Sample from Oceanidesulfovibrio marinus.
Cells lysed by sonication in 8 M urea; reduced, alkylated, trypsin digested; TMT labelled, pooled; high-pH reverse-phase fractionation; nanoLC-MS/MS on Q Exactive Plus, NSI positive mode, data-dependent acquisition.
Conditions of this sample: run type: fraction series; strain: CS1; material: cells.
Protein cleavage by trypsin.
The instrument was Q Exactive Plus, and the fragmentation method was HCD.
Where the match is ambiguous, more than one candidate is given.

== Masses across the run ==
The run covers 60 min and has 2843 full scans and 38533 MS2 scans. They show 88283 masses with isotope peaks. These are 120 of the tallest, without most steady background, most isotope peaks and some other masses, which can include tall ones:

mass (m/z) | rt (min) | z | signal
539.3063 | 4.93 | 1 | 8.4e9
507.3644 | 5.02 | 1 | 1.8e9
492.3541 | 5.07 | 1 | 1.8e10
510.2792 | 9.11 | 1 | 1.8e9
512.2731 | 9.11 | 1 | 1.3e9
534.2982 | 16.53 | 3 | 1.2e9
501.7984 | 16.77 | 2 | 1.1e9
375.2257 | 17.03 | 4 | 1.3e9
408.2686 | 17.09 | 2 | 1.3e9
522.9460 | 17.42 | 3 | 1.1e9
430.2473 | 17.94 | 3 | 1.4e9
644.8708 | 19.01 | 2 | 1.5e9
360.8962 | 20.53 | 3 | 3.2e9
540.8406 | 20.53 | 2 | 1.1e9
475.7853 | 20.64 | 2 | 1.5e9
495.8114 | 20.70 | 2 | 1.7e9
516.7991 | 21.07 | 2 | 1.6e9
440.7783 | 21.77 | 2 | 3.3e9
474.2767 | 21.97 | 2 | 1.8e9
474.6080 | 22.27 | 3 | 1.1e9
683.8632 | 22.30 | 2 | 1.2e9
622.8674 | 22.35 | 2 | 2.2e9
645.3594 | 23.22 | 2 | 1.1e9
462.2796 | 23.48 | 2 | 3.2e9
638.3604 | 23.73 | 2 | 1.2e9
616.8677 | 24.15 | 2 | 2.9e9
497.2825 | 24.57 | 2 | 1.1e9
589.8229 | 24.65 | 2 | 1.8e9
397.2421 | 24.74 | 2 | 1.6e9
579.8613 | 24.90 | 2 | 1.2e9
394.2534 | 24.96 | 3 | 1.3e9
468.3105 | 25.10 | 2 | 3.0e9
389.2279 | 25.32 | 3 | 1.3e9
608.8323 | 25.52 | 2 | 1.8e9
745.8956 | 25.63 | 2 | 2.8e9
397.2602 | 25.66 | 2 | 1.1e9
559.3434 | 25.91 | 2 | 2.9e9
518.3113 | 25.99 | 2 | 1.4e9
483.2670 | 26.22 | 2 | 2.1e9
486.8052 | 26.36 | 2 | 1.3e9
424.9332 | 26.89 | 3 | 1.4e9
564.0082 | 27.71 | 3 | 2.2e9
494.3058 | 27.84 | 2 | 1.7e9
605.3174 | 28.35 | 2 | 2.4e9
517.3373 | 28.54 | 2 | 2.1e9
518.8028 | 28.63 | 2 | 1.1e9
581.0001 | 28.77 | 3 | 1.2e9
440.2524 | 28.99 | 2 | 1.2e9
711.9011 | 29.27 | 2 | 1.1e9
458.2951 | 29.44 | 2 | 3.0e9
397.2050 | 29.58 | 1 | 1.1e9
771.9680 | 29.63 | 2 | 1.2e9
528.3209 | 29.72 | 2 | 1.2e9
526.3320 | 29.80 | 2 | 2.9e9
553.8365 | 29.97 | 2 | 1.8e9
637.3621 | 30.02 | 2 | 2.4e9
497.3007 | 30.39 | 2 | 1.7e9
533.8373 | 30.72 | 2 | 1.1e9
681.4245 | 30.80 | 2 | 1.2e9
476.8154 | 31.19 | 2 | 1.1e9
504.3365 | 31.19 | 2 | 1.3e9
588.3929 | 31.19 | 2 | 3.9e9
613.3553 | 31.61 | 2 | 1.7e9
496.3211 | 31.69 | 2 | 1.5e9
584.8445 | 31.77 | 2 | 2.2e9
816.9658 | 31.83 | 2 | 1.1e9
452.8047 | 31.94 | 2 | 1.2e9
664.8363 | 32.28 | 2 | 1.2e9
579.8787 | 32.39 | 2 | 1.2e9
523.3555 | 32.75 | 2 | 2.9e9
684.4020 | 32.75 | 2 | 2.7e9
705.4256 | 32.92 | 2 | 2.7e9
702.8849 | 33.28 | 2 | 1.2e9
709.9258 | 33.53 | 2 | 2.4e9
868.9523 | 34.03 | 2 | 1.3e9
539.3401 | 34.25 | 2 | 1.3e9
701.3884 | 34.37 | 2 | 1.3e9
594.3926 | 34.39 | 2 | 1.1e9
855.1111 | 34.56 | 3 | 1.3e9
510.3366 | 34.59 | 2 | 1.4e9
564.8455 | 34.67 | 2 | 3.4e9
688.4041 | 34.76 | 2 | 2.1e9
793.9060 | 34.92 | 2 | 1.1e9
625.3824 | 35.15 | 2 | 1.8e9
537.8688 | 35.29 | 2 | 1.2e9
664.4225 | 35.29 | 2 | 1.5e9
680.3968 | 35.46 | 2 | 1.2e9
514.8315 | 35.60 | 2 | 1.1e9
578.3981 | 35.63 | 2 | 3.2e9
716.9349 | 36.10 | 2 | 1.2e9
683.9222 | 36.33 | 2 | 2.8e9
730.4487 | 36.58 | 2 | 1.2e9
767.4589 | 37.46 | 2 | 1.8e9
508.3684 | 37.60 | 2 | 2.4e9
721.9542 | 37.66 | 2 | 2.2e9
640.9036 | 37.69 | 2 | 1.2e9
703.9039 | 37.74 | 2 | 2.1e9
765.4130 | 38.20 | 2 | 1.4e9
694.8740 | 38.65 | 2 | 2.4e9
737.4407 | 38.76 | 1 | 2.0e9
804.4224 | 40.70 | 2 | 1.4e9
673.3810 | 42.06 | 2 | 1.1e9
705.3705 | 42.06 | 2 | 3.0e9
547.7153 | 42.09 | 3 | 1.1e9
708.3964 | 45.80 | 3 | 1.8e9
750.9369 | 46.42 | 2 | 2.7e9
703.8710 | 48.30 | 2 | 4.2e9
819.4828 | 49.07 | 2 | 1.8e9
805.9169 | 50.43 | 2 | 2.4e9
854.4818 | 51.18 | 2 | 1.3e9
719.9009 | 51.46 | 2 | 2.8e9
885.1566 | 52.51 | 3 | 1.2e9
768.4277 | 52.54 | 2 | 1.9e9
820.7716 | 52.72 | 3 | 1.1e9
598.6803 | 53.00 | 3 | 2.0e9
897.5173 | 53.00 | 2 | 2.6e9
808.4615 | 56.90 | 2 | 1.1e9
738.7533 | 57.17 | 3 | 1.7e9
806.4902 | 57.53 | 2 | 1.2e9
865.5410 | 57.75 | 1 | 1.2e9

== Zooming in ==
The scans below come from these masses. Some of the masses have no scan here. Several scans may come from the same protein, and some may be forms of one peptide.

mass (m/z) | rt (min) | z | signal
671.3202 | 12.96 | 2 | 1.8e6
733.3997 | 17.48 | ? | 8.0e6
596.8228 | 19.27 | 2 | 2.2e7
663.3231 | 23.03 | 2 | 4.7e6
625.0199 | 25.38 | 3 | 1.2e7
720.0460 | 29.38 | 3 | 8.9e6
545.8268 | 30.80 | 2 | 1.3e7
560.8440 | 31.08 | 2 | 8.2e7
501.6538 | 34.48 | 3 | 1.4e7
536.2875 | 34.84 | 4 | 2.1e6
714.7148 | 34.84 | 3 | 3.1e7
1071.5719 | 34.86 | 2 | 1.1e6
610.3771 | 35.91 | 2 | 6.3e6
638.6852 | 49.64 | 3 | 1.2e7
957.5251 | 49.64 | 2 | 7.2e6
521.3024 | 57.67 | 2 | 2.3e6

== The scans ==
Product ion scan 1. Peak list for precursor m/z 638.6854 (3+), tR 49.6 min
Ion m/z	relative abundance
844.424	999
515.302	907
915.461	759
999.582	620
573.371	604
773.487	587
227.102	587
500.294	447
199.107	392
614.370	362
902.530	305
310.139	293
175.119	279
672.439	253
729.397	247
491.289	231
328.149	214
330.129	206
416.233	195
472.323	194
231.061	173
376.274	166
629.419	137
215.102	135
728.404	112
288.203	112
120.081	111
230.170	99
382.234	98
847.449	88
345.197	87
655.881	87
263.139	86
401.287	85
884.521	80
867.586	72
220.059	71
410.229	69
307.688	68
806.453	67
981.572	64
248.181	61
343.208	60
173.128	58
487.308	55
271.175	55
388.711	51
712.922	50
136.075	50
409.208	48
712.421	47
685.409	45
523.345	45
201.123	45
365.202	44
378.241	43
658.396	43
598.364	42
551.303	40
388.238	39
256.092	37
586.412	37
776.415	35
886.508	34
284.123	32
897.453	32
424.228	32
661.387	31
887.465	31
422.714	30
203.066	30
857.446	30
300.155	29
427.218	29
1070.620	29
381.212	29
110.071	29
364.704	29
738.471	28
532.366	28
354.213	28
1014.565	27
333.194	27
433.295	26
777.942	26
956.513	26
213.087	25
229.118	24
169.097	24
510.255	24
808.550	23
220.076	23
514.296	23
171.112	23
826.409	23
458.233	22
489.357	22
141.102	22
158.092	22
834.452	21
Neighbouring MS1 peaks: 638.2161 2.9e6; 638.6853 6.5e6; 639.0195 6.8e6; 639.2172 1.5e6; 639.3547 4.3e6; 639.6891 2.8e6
Ions assigned: internal AP-CO 141.102 | y1-NH3+ 158.092 | internal AP 169.097 | internal AV 171.112 | internal TV-CO 173.128 | y1+ 175.119 | internal PE-CO 199.107 | internal TV 201.123 | internal DD-CO 203.066 | internal VD 215.102 | internal PE 227.102 | whole tag 230.170 | internal DD 231.061 | y2-NH3+ 271.175 | internal DAP 284.123 | y2+ 288.203 | internal PET-H2O 310.139 | internal PET 328.149 | internal VDD 330.129 | b1+ 345.197 | y7-H2O++ 378.241 | a2+ 388.238 | y3+ 401.287 | b2+ 416.233 | internal PETV 427.218 | y4+ 472.323 | a3+ 487.308 | y9-H2O++ 491.289 | y9++ 500.294 | b3+ 515.302 | y5+ 573.371 | b4+ 614.370 | y6+ 672.439 | b5+ 729.397 | y7+ 773.487 | y15-H2O++ 776.415 | b6-H2O+ 826.409 | b6+ 844.424 | y8-H2O+ 884.521 | a7+ 887.465 | b7-H2O+ 897.453 | y8+ 902.530 | b7+ 915.461 | y9-H2O+ 981.572 | y9+ 999.582 | y10+ 1070.620
Peptide candidates: {"[TMT6plex]-DAVVDDAPETVTALLR": "near certain, 99%"}

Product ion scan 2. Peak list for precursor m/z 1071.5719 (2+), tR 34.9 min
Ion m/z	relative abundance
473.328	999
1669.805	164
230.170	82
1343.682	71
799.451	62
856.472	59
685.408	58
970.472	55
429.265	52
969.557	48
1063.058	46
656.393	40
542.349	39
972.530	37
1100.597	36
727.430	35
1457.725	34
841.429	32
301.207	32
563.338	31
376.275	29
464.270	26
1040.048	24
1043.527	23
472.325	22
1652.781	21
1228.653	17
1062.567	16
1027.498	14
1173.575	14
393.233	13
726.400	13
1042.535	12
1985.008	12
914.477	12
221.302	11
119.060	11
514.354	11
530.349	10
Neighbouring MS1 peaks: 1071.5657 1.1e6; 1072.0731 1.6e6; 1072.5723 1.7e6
Ions assigned: whole tag 230.170 | b1+ 301.207 | y1+ 376.275 | b2+ 429.265 | y2+ 473.328 | a3+ 514.354 | b3+ 542.349 | b4+ 656.393 | y4+ 685.408 | b5+ 727.430 | y5+ 799.451 | b6+ 856.472 | y6+ 914.477 | b7+ 969.557 | y7+ 1042.535 | precursor-H2O++ 1062.567 | precursor-NH3++ 1063.058 | b8+ 1100.597 | y8+ 1173.575 | b9+ 1228.653 | b10+ 1343.682 | b11+ 1457.725 | b13-NH3+ 1652.781 | b13+ 1669.805
Peptide candidates: {"[TMT6plex]-AQLNAELMQDNPDPK[TMT6plex]": "near certain, 99%"}

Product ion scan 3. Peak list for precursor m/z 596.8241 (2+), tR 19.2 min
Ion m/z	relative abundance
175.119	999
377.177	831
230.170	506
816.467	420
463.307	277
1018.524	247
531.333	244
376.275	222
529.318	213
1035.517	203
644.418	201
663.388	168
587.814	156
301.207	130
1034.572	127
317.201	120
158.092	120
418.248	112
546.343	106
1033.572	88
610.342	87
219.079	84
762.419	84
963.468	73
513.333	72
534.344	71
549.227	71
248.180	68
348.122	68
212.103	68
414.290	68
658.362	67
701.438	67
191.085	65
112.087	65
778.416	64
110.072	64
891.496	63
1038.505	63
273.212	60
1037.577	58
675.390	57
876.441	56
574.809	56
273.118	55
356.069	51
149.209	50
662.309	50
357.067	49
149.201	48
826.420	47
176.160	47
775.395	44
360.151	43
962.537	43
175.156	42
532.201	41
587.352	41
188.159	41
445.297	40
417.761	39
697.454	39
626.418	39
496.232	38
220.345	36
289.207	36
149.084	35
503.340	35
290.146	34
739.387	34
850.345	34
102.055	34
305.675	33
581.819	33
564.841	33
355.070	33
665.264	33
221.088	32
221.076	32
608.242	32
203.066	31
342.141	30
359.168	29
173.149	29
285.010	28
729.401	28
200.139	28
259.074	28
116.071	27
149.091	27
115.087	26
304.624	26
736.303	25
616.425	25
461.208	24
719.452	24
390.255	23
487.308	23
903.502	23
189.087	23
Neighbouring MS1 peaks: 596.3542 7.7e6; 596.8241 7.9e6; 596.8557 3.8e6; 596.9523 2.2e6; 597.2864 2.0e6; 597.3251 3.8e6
Ions assigned: imm R-NH3 112.087 | y1-NH3+ 158.092 | y1+ 175.119 | internal DS 203.066 | whole tag 230.170 | y2-NH3+ 273.118 | a1+ 289.207 | y2+ 290.146 | b1+ 317.201 | y3-H2O+ 359.168 | y3-NH3+ 360.151 | y3+ 377.177 | a2+ 390.255 | b2+ 418.248 | a3+ 503.340 | b3+ 531.333 | y5-NH3+ 532.201 | y5+ 549.227 | precursor-H2O++ 587.814 | a4+ 616.425 | b4+ 644.418 | y6+ 662.309 | b5+ 701.438 | y7+ 775.395 | b6+ 816.467 | y8+ 876.441 | b7+ 903.502 | b8+ 1018.524
Peptide candidates: {"[TMT6plex]-STLIGDSDR": "near certain, 99%"}
Likely also present: [TMT6plex]-ALDEASK[TMT6plex] (2+, m/z 596.35): y1+ 376.275 | b2+ 414.290 | y2+ 463.307 | b3+ 529.318 | y3+ 534.344 | b4+ 658.362 | y4+ 663.388 | b5+ 729.401 | y5+ 778.416 | y6+ 891.496

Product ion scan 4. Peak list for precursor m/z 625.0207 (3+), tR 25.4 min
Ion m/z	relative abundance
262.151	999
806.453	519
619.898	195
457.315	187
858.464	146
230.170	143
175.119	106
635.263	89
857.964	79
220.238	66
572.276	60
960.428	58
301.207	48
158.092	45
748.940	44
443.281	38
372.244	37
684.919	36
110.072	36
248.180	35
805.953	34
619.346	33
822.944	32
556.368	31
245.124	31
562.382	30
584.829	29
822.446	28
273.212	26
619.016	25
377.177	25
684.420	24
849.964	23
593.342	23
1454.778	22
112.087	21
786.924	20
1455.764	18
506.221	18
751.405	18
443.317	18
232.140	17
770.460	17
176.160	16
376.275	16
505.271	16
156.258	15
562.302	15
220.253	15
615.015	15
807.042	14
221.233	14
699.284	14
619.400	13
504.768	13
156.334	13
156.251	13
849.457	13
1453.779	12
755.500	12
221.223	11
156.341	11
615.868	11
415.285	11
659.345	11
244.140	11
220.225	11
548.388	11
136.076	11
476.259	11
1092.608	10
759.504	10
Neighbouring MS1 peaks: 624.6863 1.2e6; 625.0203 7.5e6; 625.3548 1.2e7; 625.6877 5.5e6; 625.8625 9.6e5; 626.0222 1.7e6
Ions assigned: imm R-NH3 112.087 | y1-NH3+ 158.092 | y1+ 175.119 | whole tag 230.170 | y2-H2O+ 244.140 | y2-NH3+ 245.124 | y2+ 262.151 | a1+ 273.212 | b1+ 301.207 | b2+ 372.244 | y3+ 377.177 | a3+ 415.285 | b3+ 443.281 | b5++ 457.315 | y4+ 506.221 | b4+ 556.368 | b7++ 562.382 | precursor-H2O+++ 619.016 | precursor-NH3+++ 619.346 | b8++ 619.898 | y5+ 635.263 | y9++ 659.345 | b9++ 684.420 | b9++ isotope 684.919 | internal PLDEED 699.284 | b10++ 748.940 | y11++ 751.405 | y12++ 786.924 | b11++ 806.453 | b12++ 849.964 | y8+ 960.428
Peptide candidates: {"[TMT6plex]-AAAIK[TMT6plex]PLDEEDSR": "near certain, 99%"}

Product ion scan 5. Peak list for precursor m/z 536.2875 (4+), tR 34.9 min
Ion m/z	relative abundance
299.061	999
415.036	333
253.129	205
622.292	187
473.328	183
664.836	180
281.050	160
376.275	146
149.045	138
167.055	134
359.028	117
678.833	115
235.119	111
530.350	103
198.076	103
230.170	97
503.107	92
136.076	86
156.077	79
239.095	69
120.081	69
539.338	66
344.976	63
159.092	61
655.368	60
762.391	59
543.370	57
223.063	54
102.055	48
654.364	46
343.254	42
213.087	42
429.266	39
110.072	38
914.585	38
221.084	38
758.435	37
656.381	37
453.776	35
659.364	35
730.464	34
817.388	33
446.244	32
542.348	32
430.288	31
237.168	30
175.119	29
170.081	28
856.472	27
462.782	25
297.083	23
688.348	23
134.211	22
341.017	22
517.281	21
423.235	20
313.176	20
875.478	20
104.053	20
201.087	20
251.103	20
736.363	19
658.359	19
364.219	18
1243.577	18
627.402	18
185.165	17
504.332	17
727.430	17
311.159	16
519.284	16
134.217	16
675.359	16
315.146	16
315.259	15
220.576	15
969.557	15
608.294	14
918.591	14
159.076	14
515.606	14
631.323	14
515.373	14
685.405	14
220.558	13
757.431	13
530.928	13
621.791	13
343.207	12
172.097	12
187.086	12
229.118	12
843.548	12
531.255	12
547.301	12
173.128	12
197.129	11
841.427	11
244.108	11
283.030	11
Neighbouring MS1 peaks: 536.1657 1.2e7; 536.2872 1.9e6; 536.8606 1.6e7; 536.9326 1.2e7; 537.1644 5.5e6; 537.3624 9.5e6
The same neutral mass as scan 2, in a different charge state and at about the same time. The peaks in common include that scan's b2+, b3+, b5+, b6+, b7+, y1+, y2+ and y4+.
Ions assigned: imm E 102.055 | imm M 104.053 | whole tag 230.170 | y2++ 237.168 | y4++ 343.207 | y1+ 376.275 | b2+ 429.266 | y2+ 473.328 | b3+ 542.348 | y4+ 685.405 | b5+ 727.430 | b6+ 856.472 | b7+ 969.557
Peptide candidates: {"[TMT6plex]-AQLNAELMQDNPDPK[TMT6plex]": "very likely, 90%"}

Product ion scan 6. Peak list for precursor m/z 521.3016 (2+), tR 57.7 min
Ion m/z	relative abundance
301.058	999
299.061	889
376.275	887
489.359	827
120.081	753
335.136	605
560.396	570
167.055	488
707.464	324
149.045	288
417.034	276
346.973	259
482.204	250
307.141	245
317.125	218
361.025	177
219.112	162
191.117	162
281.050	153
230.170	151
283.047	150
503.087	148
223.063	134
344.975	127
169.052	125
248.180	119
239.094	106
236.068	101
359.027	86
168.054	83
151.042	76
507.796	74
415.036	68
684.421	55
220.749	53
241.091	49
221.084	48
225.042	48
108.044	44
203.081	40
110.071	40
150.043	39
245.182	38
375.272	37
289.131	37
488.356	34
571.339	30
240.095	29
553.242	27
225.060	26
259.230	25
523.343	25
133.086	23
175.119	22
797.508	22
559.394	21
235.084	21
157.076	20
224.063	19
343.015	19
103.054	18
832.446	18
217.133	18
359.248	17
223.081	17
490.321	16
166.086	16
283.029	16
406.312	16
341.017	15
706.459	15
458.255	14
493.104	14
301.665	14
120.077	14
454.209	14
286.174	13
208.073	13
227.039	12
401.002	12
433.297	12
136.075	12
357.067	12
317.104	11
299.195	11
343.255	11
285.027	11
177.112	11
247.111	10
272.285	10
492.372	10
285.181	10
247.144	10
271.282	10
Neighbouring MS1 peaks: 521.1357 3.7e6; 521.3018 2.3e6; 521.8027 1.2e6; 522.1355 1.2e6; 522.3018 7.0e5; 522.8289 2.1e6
Ions assigned: no ion series assigned
Peptide candidates: no peptide assigned

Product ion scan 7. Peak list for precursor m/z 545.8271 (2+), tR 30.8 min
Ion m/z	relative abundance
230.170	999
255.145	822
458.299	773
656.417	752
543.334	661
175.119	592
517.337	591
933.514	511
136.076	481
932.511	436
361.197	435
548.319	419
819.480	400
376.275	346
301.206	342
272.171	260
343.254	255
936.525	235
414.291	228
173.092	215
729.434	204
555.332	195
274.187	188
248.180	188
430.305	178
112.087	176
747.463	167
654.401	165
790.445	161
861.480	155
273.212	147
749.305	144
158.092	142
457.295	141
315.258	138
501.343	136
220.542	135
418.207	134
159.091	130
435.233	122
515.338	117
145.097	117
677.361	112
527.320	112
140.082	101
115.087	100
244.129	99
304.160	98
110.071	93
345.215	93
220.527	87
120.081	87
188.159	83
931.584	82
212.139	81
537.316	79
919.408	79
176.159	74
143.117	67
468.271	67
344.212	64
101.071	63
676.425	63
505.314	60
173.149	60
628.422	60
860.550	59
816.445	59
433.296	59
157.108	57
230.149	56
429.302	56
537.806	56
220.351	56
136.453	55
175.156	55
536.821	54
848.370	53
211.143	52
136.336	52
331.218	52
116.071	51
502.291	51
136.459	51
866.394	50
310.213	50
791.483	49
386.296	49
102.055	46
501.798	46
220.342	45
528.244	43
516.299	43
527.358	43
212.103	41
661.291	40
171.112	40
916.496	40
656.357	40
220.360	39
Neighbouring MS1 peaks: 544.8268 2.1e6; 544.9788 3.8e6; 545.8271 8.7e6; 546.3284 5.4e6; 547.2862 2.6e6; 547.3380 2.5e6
Ions assigned: imm E 102.055 | imm R-NH3 112.087 | imm Y 136.076 | y1-H2O+ 157.108 | y1-NH3+ 158.092 | y1+ 175.119 | whole tag 230.170 | y2-NH3+ 255.145 | y2+ 272.171 | a1+ 273.212 | b1+ 301.206 | a2+ 386.296 | b2+ 414.291 | y3-NH3+ 418.207 | y3+ 435.233 | a3+ 515.338 | precursor-H2O++ 536.821 | precursor-NH3++ 537.316 | b3+ 543.334 | y4+ 548.319 | a4+ 628.422 | b4+ 656.417 | y5+ 677.361 | y6+ 790.445 | a5+ 791.483 | b5+ 819.480
Peptide candidates: {"[TMT6plex]-AIEIYPR": "near certain, 99%"}

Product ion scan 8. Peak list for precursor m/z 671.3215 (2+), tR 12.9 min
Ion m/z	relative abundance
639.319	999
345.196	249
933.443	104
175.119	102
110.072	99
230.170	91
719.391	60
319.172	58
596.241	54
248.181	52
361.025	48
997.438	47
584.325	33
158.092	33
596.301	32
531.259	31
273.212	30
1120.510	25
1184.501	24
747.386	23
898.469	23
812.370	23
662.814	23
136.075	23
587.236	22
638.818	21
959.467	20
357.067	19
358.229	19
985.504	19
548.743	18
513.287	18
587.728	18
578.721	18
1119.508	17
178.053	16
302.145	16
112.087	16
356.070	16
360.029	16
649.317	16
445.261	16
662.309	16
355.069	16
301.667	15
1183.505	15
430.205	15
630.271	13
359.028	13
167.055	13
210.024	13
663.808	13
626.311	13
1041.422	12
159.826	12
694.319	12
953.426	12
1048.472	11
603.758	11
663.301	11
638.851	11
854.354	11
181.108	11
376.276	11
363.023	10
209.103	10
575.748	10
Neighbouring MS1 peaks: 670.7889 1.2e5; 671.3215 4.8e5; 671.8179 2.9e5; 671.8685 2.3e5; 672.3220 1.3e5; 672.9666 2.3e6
Ions assigned: imm R-NH3 112.087 | imm Y 136.075 | y1-NH3+ 158.092 | y1+ 175.119 | whole tag 230.170 | y3-NH3+ 302.145 | y3+ 319.172 | b1+ 345.196 | y4-H2O+ 430.205 | b3+ 513.287 | b4+ 584.325 | precursor-CH4SO++ 639.319 | precursor-H2O++ 662.309 | precursor-H2O++ isotope 662.814 | y6-CH4SO+ 694.319 | a5+ 719.391 | b5+ 747.386 | y9-CH4SO+ 933.443 | b7-CH4SO+ 959.467 | y9+ 997.438
Peptide candidates: {"[TMT6plex]-DPAAYM[Oxidation]ESGR": "near certain, 99%"}

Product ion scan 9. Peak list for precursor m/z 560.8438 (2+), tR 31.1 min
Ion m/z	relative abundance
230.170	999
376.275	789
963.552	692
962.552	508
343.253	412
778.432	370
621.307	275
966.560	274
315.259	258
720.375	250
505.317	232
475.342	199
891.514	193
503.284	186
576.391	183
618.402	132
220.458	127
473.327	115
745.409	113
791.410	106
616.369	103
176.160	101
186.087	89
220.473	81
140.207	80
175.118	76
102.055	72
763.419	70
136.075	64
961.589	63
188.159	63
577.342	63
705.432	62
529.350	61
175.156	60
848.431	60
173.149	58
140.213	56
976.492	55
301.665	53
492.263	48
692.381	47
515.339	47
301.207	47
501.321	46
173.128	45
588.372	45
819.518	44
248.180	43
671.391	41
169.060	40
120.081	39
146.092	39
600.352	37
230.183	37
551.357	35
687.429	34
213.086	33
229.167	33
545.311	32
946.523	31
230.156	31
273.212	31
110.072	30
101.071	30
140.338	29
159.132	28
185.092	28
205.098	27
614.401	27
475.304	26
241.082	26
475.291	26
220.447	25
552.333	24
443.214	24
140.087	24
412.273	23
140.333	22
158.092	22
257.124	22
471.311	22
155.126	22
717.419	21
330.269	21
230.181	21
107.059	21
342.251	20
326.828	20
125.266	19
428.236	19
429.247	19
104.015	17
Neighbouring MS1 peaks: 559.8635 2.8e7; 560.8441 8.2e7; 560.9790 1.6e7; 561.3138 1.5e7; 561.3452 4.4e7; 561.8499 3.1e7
Ions assigned: no ion series assigned
Peptide candidates: unknown
Several fragments fit a peptide of similar m/z: [TMT6plex]-FDEVAGQETVK[TMT6plex] (3+, m/z 560.98): y1+ 376.275 | y2+ 475.342 | b2+ 492.263 | y3+ 576.391 | b3+ 621.307 | y4+ 705.432 | b4+ 720.375 | b5+ 791.410 | b6+ 848.431 | b7+ 976.492

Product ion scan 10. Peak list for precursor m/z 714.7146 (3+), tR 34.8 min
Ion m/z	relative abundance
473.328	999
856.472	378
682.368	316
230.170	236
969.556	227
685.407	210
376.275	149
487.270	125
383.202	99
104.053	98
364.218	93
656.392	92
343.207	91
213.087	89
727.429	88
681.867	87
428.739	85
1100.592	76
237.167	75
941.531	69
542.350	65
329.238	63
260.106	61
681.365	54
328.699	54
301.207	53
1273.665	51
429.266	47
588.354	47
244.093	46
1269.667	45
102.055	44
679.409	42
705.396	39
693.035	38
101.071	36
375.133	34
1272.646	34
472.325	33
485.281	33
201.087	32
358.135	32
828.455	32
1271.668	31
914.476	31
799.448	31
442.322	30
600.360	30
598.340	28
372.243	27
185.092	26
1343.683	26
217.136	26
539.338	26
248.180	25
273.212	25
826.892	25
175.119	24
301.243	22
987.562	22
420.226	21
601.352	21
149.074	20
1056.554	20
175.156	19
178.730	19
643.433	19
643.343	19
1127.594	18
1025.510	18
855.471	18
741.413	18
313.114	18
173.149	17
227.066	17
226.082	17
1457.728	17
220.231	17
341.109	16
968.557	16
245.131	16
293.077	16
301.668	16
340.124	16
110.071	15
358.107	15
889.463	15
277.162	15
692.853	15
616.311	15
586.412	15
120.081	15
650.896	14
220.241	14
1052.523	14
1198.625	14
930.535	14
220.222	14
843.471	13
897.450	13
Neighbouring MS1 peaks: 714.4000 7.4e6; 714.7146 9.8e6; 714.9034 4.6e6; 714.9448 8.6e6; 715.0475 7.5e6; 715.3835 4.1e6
Same neutral mass as scan 5, in a different charge state and at about the same time. Shared peaks include scan 5's b5+, b6+, b7+, y1+, y2+, y2++, y4+ and y4++.
Ions assigned: imm Q 101.071 | imm E 102.055 | imm M 104.053 | internal PD-CO 185.092 | internal AE 201.087 | internal PD 213.087 | internal LM-CO 217.136 | whole tag 230.170 | y2++ 237.167 | internal QD 244.093 | internal LM 245.131 | internal MQ 260.106 | a1+ 273.212 | b1+ 301.207 | y4++ 343.207 | internal QDN 358.135 | internal MQD 375.133 | y1+ 376.275 | b2+ 429.266 | y2+ 473.328 | b3+ 542.350 | y3+ 588.354 | b4+ 656.392 | y4+ 685.407 | b5+ 727.429 | y5+ 799.448 | b6+ 856.472 | y6-NH3+ 897.450 | y6+ 914.476 | b7+ 969.556 | y7-NH3+ 1025.510 | b8+ 1100.592 | b10+ 1343.683 | b11+ 1457.728
Peptide candidates: {"[TMT6plex]-AQLNAELMQDNPDPK[TMT6plex]": "near certain, 99%"}

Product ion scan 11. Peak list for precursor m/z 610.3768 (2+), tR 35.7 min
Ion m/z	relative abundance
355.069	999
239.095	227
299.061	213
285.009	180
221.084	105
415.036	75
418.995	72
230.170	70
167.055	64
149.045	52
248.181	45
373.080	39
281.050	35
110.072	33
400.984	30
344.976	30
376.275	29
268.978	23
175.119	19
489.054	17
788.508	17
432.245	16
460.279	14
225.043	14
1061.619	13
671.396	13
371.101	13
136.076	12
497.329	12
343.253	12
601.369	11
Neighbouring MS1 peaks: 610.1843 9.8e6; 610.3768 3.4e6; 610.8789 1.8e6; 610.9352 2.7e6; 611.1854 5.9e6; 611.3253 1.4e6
Ions assigned: whole tag 230.170 | b1+ 343.253 | y1+ 376.275 | precursor-H2O++ 601.369
Peptide candidates: {"[TMT6plex]-IAGELMK[TMT6plex]": "very likely, 90%"}

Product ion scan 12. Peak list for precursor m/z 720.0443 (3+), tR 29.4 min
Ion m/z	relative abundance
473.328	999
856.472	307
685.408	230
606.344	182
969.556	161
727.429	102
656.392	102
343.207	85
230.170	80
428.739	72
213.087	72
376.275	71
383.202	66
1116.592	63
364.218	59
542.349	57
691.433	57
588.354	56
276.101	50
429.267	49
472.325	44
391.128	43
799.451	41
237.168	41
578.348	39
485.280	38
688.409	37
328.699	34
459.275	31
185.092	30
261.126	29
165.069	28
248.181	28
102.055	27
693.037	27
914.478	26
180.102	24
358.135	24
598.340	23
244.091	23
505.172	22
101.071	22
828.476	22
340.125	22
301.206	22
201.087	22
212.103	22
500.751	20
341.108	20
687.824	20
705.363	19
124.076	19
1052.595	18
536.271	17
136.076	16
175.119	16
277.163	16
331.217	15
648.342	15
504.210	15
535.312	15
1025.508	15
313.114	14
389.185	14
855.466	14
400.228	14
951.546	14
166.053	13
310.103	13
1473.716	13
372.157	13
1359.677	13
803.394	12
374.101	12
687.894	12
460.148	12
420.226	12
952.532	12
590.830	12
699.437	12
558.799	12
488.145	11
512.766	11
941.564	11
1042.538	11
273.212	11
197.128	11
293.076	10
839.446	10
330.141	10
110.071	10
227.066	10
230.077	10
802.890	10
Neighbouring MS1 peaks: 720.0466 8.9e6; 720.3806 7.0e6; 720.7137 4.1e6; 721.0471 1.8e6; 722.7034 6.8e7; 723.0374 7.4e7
Relative to scan 2, the neutral mass is about 15.98 Da heavier. Recurring here: scan 2's b6+, b7+, y1+, y2+, y4+, y5+, y6+ and y7+. Shifted by that mass: scan 2's b8+ to 1116.592, b10+ to 1359.677, b11+ to 1473.716.
Ions assigned: imm Q 101.071 | imm E 102.055 | internal PD-CO 185.092 | internal AE 201.087 | internal NP 212.103 | internal PD 213.087 | internal DN 230.077 | whole tag 230.170 | y2++ 237.168 | internal QD 244.091 | internal LM[Oxidation] 261.126 | a1+ 273.212 | internal M[Oxidation]Q 276.101 | b1+ 301.206 | y4++ 343.207 | internal QDN 358.135 | y1+ 376.275 | internal LM[Oxidation]Q 389.185 | internal M[Oxidation]QD 391.128 | y5++ 400.228 | b2+ 429.267 | y2+ 473.328 | internal LM[Oxidation]QD 504.210 | internal M[Oxidation]QDN 505.172 | y7-H2O++ 512.766 | b3+ 542.349 | y3+ 588.354 | b4+ 656.392 | y4+ 685.408 | a5+ 699.437 | b5+ 727.429 | y5+ 799.451 | a6+ 828.476 | b6-NH3+ 839.446 | b6+ 856.472 | y6+ 914.478 | a7+ 941.564 | b7-H2O+ 951.546 | b7-NH3+ 952.532 | b7+ 969.556 | y7-NH3+ 1025.508 | y7+ 1042.538 | b8-CH4SO+ 1052.595 | b8+ 1116.592 | b10+ 1359.677 | b11+ 1473.716
Peptide candidates: {"[TMT6plex]-AQLNAELM[Oxidation]QDNPDPK[TMT6plex]": "near certain, 99%"}

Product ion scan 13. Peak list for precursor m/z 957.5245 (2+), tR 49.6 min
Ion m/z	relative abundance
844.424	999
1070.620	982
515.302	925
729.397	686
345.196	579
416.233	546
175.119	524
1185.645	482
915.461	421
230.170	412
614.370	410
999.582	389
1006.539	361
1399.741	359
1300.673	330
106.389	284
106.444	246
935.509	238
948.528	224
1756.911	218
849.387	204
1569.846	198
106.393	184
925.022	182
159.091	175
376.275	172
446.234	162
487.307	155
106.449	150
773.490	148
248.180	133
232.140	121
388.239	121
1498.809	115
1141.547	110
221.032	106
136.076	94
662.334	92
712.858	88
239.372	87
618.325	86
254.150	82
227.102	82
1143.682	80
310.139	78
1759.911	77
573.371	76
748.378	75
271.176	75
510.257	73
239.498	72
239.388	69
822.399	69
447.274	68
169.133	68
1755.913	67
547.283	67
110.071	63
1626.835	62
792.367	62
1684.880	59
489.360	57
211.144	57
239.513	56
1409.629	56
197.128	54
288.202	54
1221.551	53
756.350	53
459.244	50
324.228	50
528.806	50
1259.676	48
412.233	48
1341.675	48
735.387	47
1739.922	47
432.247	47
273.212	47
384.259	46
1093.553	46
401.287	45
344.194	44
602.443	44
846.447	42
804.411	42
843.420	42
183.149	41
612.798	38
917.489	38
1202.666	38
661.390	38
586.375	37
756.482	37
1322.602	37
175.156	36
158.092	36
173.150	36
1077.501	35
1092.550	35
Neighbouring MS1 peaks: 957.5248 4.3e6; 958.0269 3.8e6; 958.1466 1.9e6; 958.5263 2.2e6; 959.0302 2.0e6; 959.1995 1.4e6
The same neutral mass as scan 1, in a different charge state and at about the same time. Shared peaks include scan 1's b7+, y1+, y2+, y3+, y5+, y7+, y9+ and y10+.
Ions assigned: y1-NH3+ 158.092 | y1+ 175.119 | internal PE 227.102 | whole tag 230.170 | y2-NH3+ 271.176 | y2+ 288.202 | b1+ 345.196 | y3-NH3+ 384.259 | a2+ 388.239 | y3+ 401.287 | b2+ 416.233 | a3+ 487.307 | b3+ 515.302 | y5+ 573.371 | a4+ 586.375 | b4+ 614.370 | b5+ 729.397 | y7+ 773.490 | b6+ 844.424 | b7+ 915.461 | y9+ 999.582 | y10+ 1070.620 | b9+ 1141.547 | y11+ 1185.645 | y12+ 1300.673 | b11+ 1341.675 | y13+ 1399.741 | y14+ 1498.809 | y15+ 1569.846 | b14+ 1626.835 | b15+ 1739.922
Peptide candidates: {"[TMT6plex]-DAVVDDAPETVTALLR": "near certain, 99%"}

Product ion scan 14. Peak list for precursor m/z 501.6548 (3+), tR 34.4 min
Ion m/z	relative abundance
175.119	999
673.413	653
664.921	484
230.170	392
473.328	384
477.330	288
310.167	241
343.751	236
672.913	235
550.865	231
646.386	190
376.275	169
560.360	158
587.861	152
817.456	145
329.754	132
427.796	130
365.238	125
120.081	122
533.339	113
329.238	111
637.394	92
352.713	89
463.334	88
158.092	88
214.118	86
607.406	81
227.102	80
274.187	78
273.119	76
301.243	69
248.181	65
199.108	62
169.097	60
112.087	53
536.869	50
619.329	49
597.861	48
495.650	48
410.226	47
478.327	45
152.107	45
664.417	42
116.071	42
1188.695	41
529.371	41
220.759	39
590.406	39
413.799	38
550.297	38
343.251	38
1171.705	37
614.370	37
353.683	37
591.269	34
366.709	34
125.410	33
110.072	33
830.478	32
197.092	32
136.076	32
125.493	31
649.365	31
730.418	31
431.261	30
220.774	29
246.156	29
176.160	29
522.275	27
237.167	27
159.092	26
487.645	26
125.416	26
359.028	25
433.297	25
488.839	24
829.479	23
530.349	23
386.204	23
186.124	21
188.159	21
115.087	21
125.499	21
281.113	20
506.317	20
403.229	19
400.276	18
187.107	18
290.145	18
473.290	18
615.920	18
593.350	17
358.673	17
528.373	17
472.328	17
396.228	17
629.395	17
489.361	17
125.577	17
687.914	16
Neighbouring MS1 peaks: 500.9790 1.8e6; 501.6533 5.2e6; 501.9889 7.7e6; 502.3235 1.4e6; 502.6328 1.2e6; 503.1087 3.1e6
Ions assigned: imm R-NH3 112.087 | imm F 120.081 | y1-NH3+ 158.092 | y1+ 175.119 | whole tag 230.170 | y2-NH3+ 273.119 | y2+ 290.145 | a1+ 301.243 | b1+ 329.238 | b2++ 343.751 | y3-NH3+ 386.204 | y3+ 403.229 | b4++ 427.796 | b5++ 477.330 | precursor-H2O+++ 495.650 | y4+ 550.297 | b6++ 550.865 | y8++ 587.861 | b7++ 607.406 | y5+ 649.365 | b8++ 664.921 | y7+ 817.456
Peptide candidates: {"[TMT6plex]-VK[TMT6plex]PAVFLDR": "near certain, 99%"}

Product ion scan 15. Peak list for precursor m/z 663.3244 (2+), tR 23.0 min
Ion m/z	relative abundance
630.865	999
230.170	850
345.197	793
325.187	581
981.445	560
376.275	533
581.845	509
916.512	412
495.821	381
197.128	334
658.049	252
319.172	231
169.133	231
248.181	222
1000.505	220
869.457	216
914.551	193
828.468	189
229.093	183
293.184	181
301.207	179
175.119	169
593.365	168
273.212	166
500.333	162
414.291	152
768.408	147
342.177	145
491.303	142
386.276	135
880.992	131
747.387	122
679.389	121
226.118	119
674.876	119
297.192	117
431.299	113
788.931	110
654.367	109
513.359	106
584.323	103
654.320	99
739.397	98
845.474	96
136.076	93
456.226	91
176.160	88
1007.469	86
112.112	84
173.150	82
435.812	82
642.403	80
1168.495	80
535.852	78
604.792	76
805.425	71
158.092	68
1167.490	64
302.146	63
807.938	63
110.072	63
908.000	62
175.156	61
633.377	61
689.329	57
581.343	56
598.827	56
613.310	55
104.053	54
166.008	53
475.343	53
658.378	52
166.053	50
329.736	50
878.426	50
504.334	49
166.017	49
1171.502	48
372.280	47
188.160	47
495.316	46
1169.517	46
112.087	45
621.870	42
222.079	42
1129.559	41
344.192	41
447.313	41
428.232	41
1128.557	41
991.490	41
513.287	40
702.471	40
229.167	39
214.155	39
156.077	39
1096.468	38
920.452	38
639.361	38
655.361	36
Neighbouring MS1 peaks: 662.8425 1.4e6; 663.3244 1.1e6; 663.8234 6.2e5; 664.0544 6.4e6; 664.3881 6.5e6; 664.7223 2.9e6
Compared with scan 8, this peptide measures about 15.99 Da lighter. The peaks in common include that scan's b1+, b3+, b4+, b5+, y1+ and y3+. Moved by the same mass: that scan's y9+ to 981.445.
Ions assigned: imm M 104.053 | imm R-NH3 112.087 | imm Y 136.076 | y1-NH3+ 158.092 | y1+ 175.119 | whole tag 230.170 | y3-NH3+ 302.146 | y3+ 319.172 | b1+ 345.197 | b3+ 513.287 | b4+ 584.323 | precursor-H2O++ 654.320 | b5+ 747.387 | b6+ 878.426 | y9+ 981.445 | b7+ 1007.469
Peptide candidates: {"[TMT6plex]-DPAAYMESGR": "near certain, 99%"}
Likely also present: [TMT6plex]-K[TMT6plex]ALVEADGDEQK[TMT6plex] (3+, m/z 664.05): y1+ 376.275 | y2+ 504.334 | y3+ 633.377 | y5+ 805.425 | y6+ 920.452 | y7+ 991.490

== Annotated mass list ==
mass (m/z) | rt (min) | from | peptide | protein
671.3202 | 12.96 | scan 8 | [TMT6plex]-DPAAYM[Oxidation]ESGR | Tetratricopeptide repeat protein (A0ABX6NJD2)
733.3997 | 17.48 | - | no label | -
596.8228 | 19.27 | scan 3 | [TMT6plex]-STLIGDSDR | D,D-heptose 1,7-bisphosphate phosphatase (A0A6P1ZKB3)
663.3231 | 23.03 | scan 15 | [TMT6plex]-DPAAYMESGR | Tetratricopeptide repeat protein (A0ABX6NJD2)
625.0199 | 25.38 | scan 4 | [TMT6plex]-AAAIK[TMT6plex]PLDEEDSR | Tetratricopeptide repeat protein (A0ABX6NJD2)
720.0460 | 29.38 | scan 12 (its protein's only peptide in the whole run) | [TMT6plex]-AQLNAELM[Oxidation]QDNPDPK[TMT6plex] | Periplasmic heavy metal sensor (A0ABX6NJK9) (rests on one peptide)
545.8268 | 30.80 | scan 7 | [TMT6plex]-AIEIYPR | Tetratricopeptide repeat protein (A0ABX6NJD2)
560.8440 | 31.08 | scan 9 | no label | -
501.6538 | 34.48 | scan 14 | [TMT6plex]-VK[TMT6plex]PAVFLDR | D,D-heptose 1,7-bisphosphate phosphatase (A0A6P1ZKB3)
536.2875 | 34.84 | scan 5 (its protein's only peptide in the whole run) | [TMT6plex]-AQLNAELMQDNPDPK[TMT6plex] | Periplasmic heavy metal sensor (A0ABX6NJK9) (rests on one peptide)
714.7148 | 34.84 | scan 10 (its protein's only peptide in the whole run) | [TMT6plex]-AQLNAELMQDNPDPK[TMT6plex] | Periplasmic heavy metal sensor (A0ABX6NJK9) (rests on one peptide)
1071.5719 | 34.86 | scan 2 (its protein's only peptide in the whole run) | [TMT6plex]-AQLNAELMQDNPDPK[TMT6plex] | Periplasmic heavy metal sensor (A0ABX6NJK9) (rests on one peptide)
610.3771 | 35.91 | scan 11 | [TMT6plex]-IAGELMK[TMT6plex] | Tetratricopeptide repeat protein (A0ABX6NJD2)
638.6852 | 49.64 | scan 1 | [TMT6plex]-DAVVDDAPETVTALLR | D,D-heptose 1,7-bisphosphate phosphatase (A0A6P1ZKB3)
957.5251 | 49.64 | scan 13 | [TMT6plex]-DAVVDDAPETVTALLR | D,D-heptose 1,7-bisphosphate phosphatase (A0A6P1ZKB3)
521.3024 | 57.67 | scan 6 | no label | -

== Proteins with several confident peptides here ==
- Scans 1, 3, 13 and 14: 3 peptides of D,D-heptose 1,7-bisphosphate phosphatase (DQK91_05100, A0A6P1ZKB3). These scans cover residues 227-242, 280-288 and 407-415 of its 445 residues.
- Scans 4, 7, 8, 11 and 15: 4 peptides of Tetratricopeptide repeat protein (E8L03_18335, A0ABX6NJD2). These scans cover residues 248-264, 337-349 and 359-365 of its 707 residues.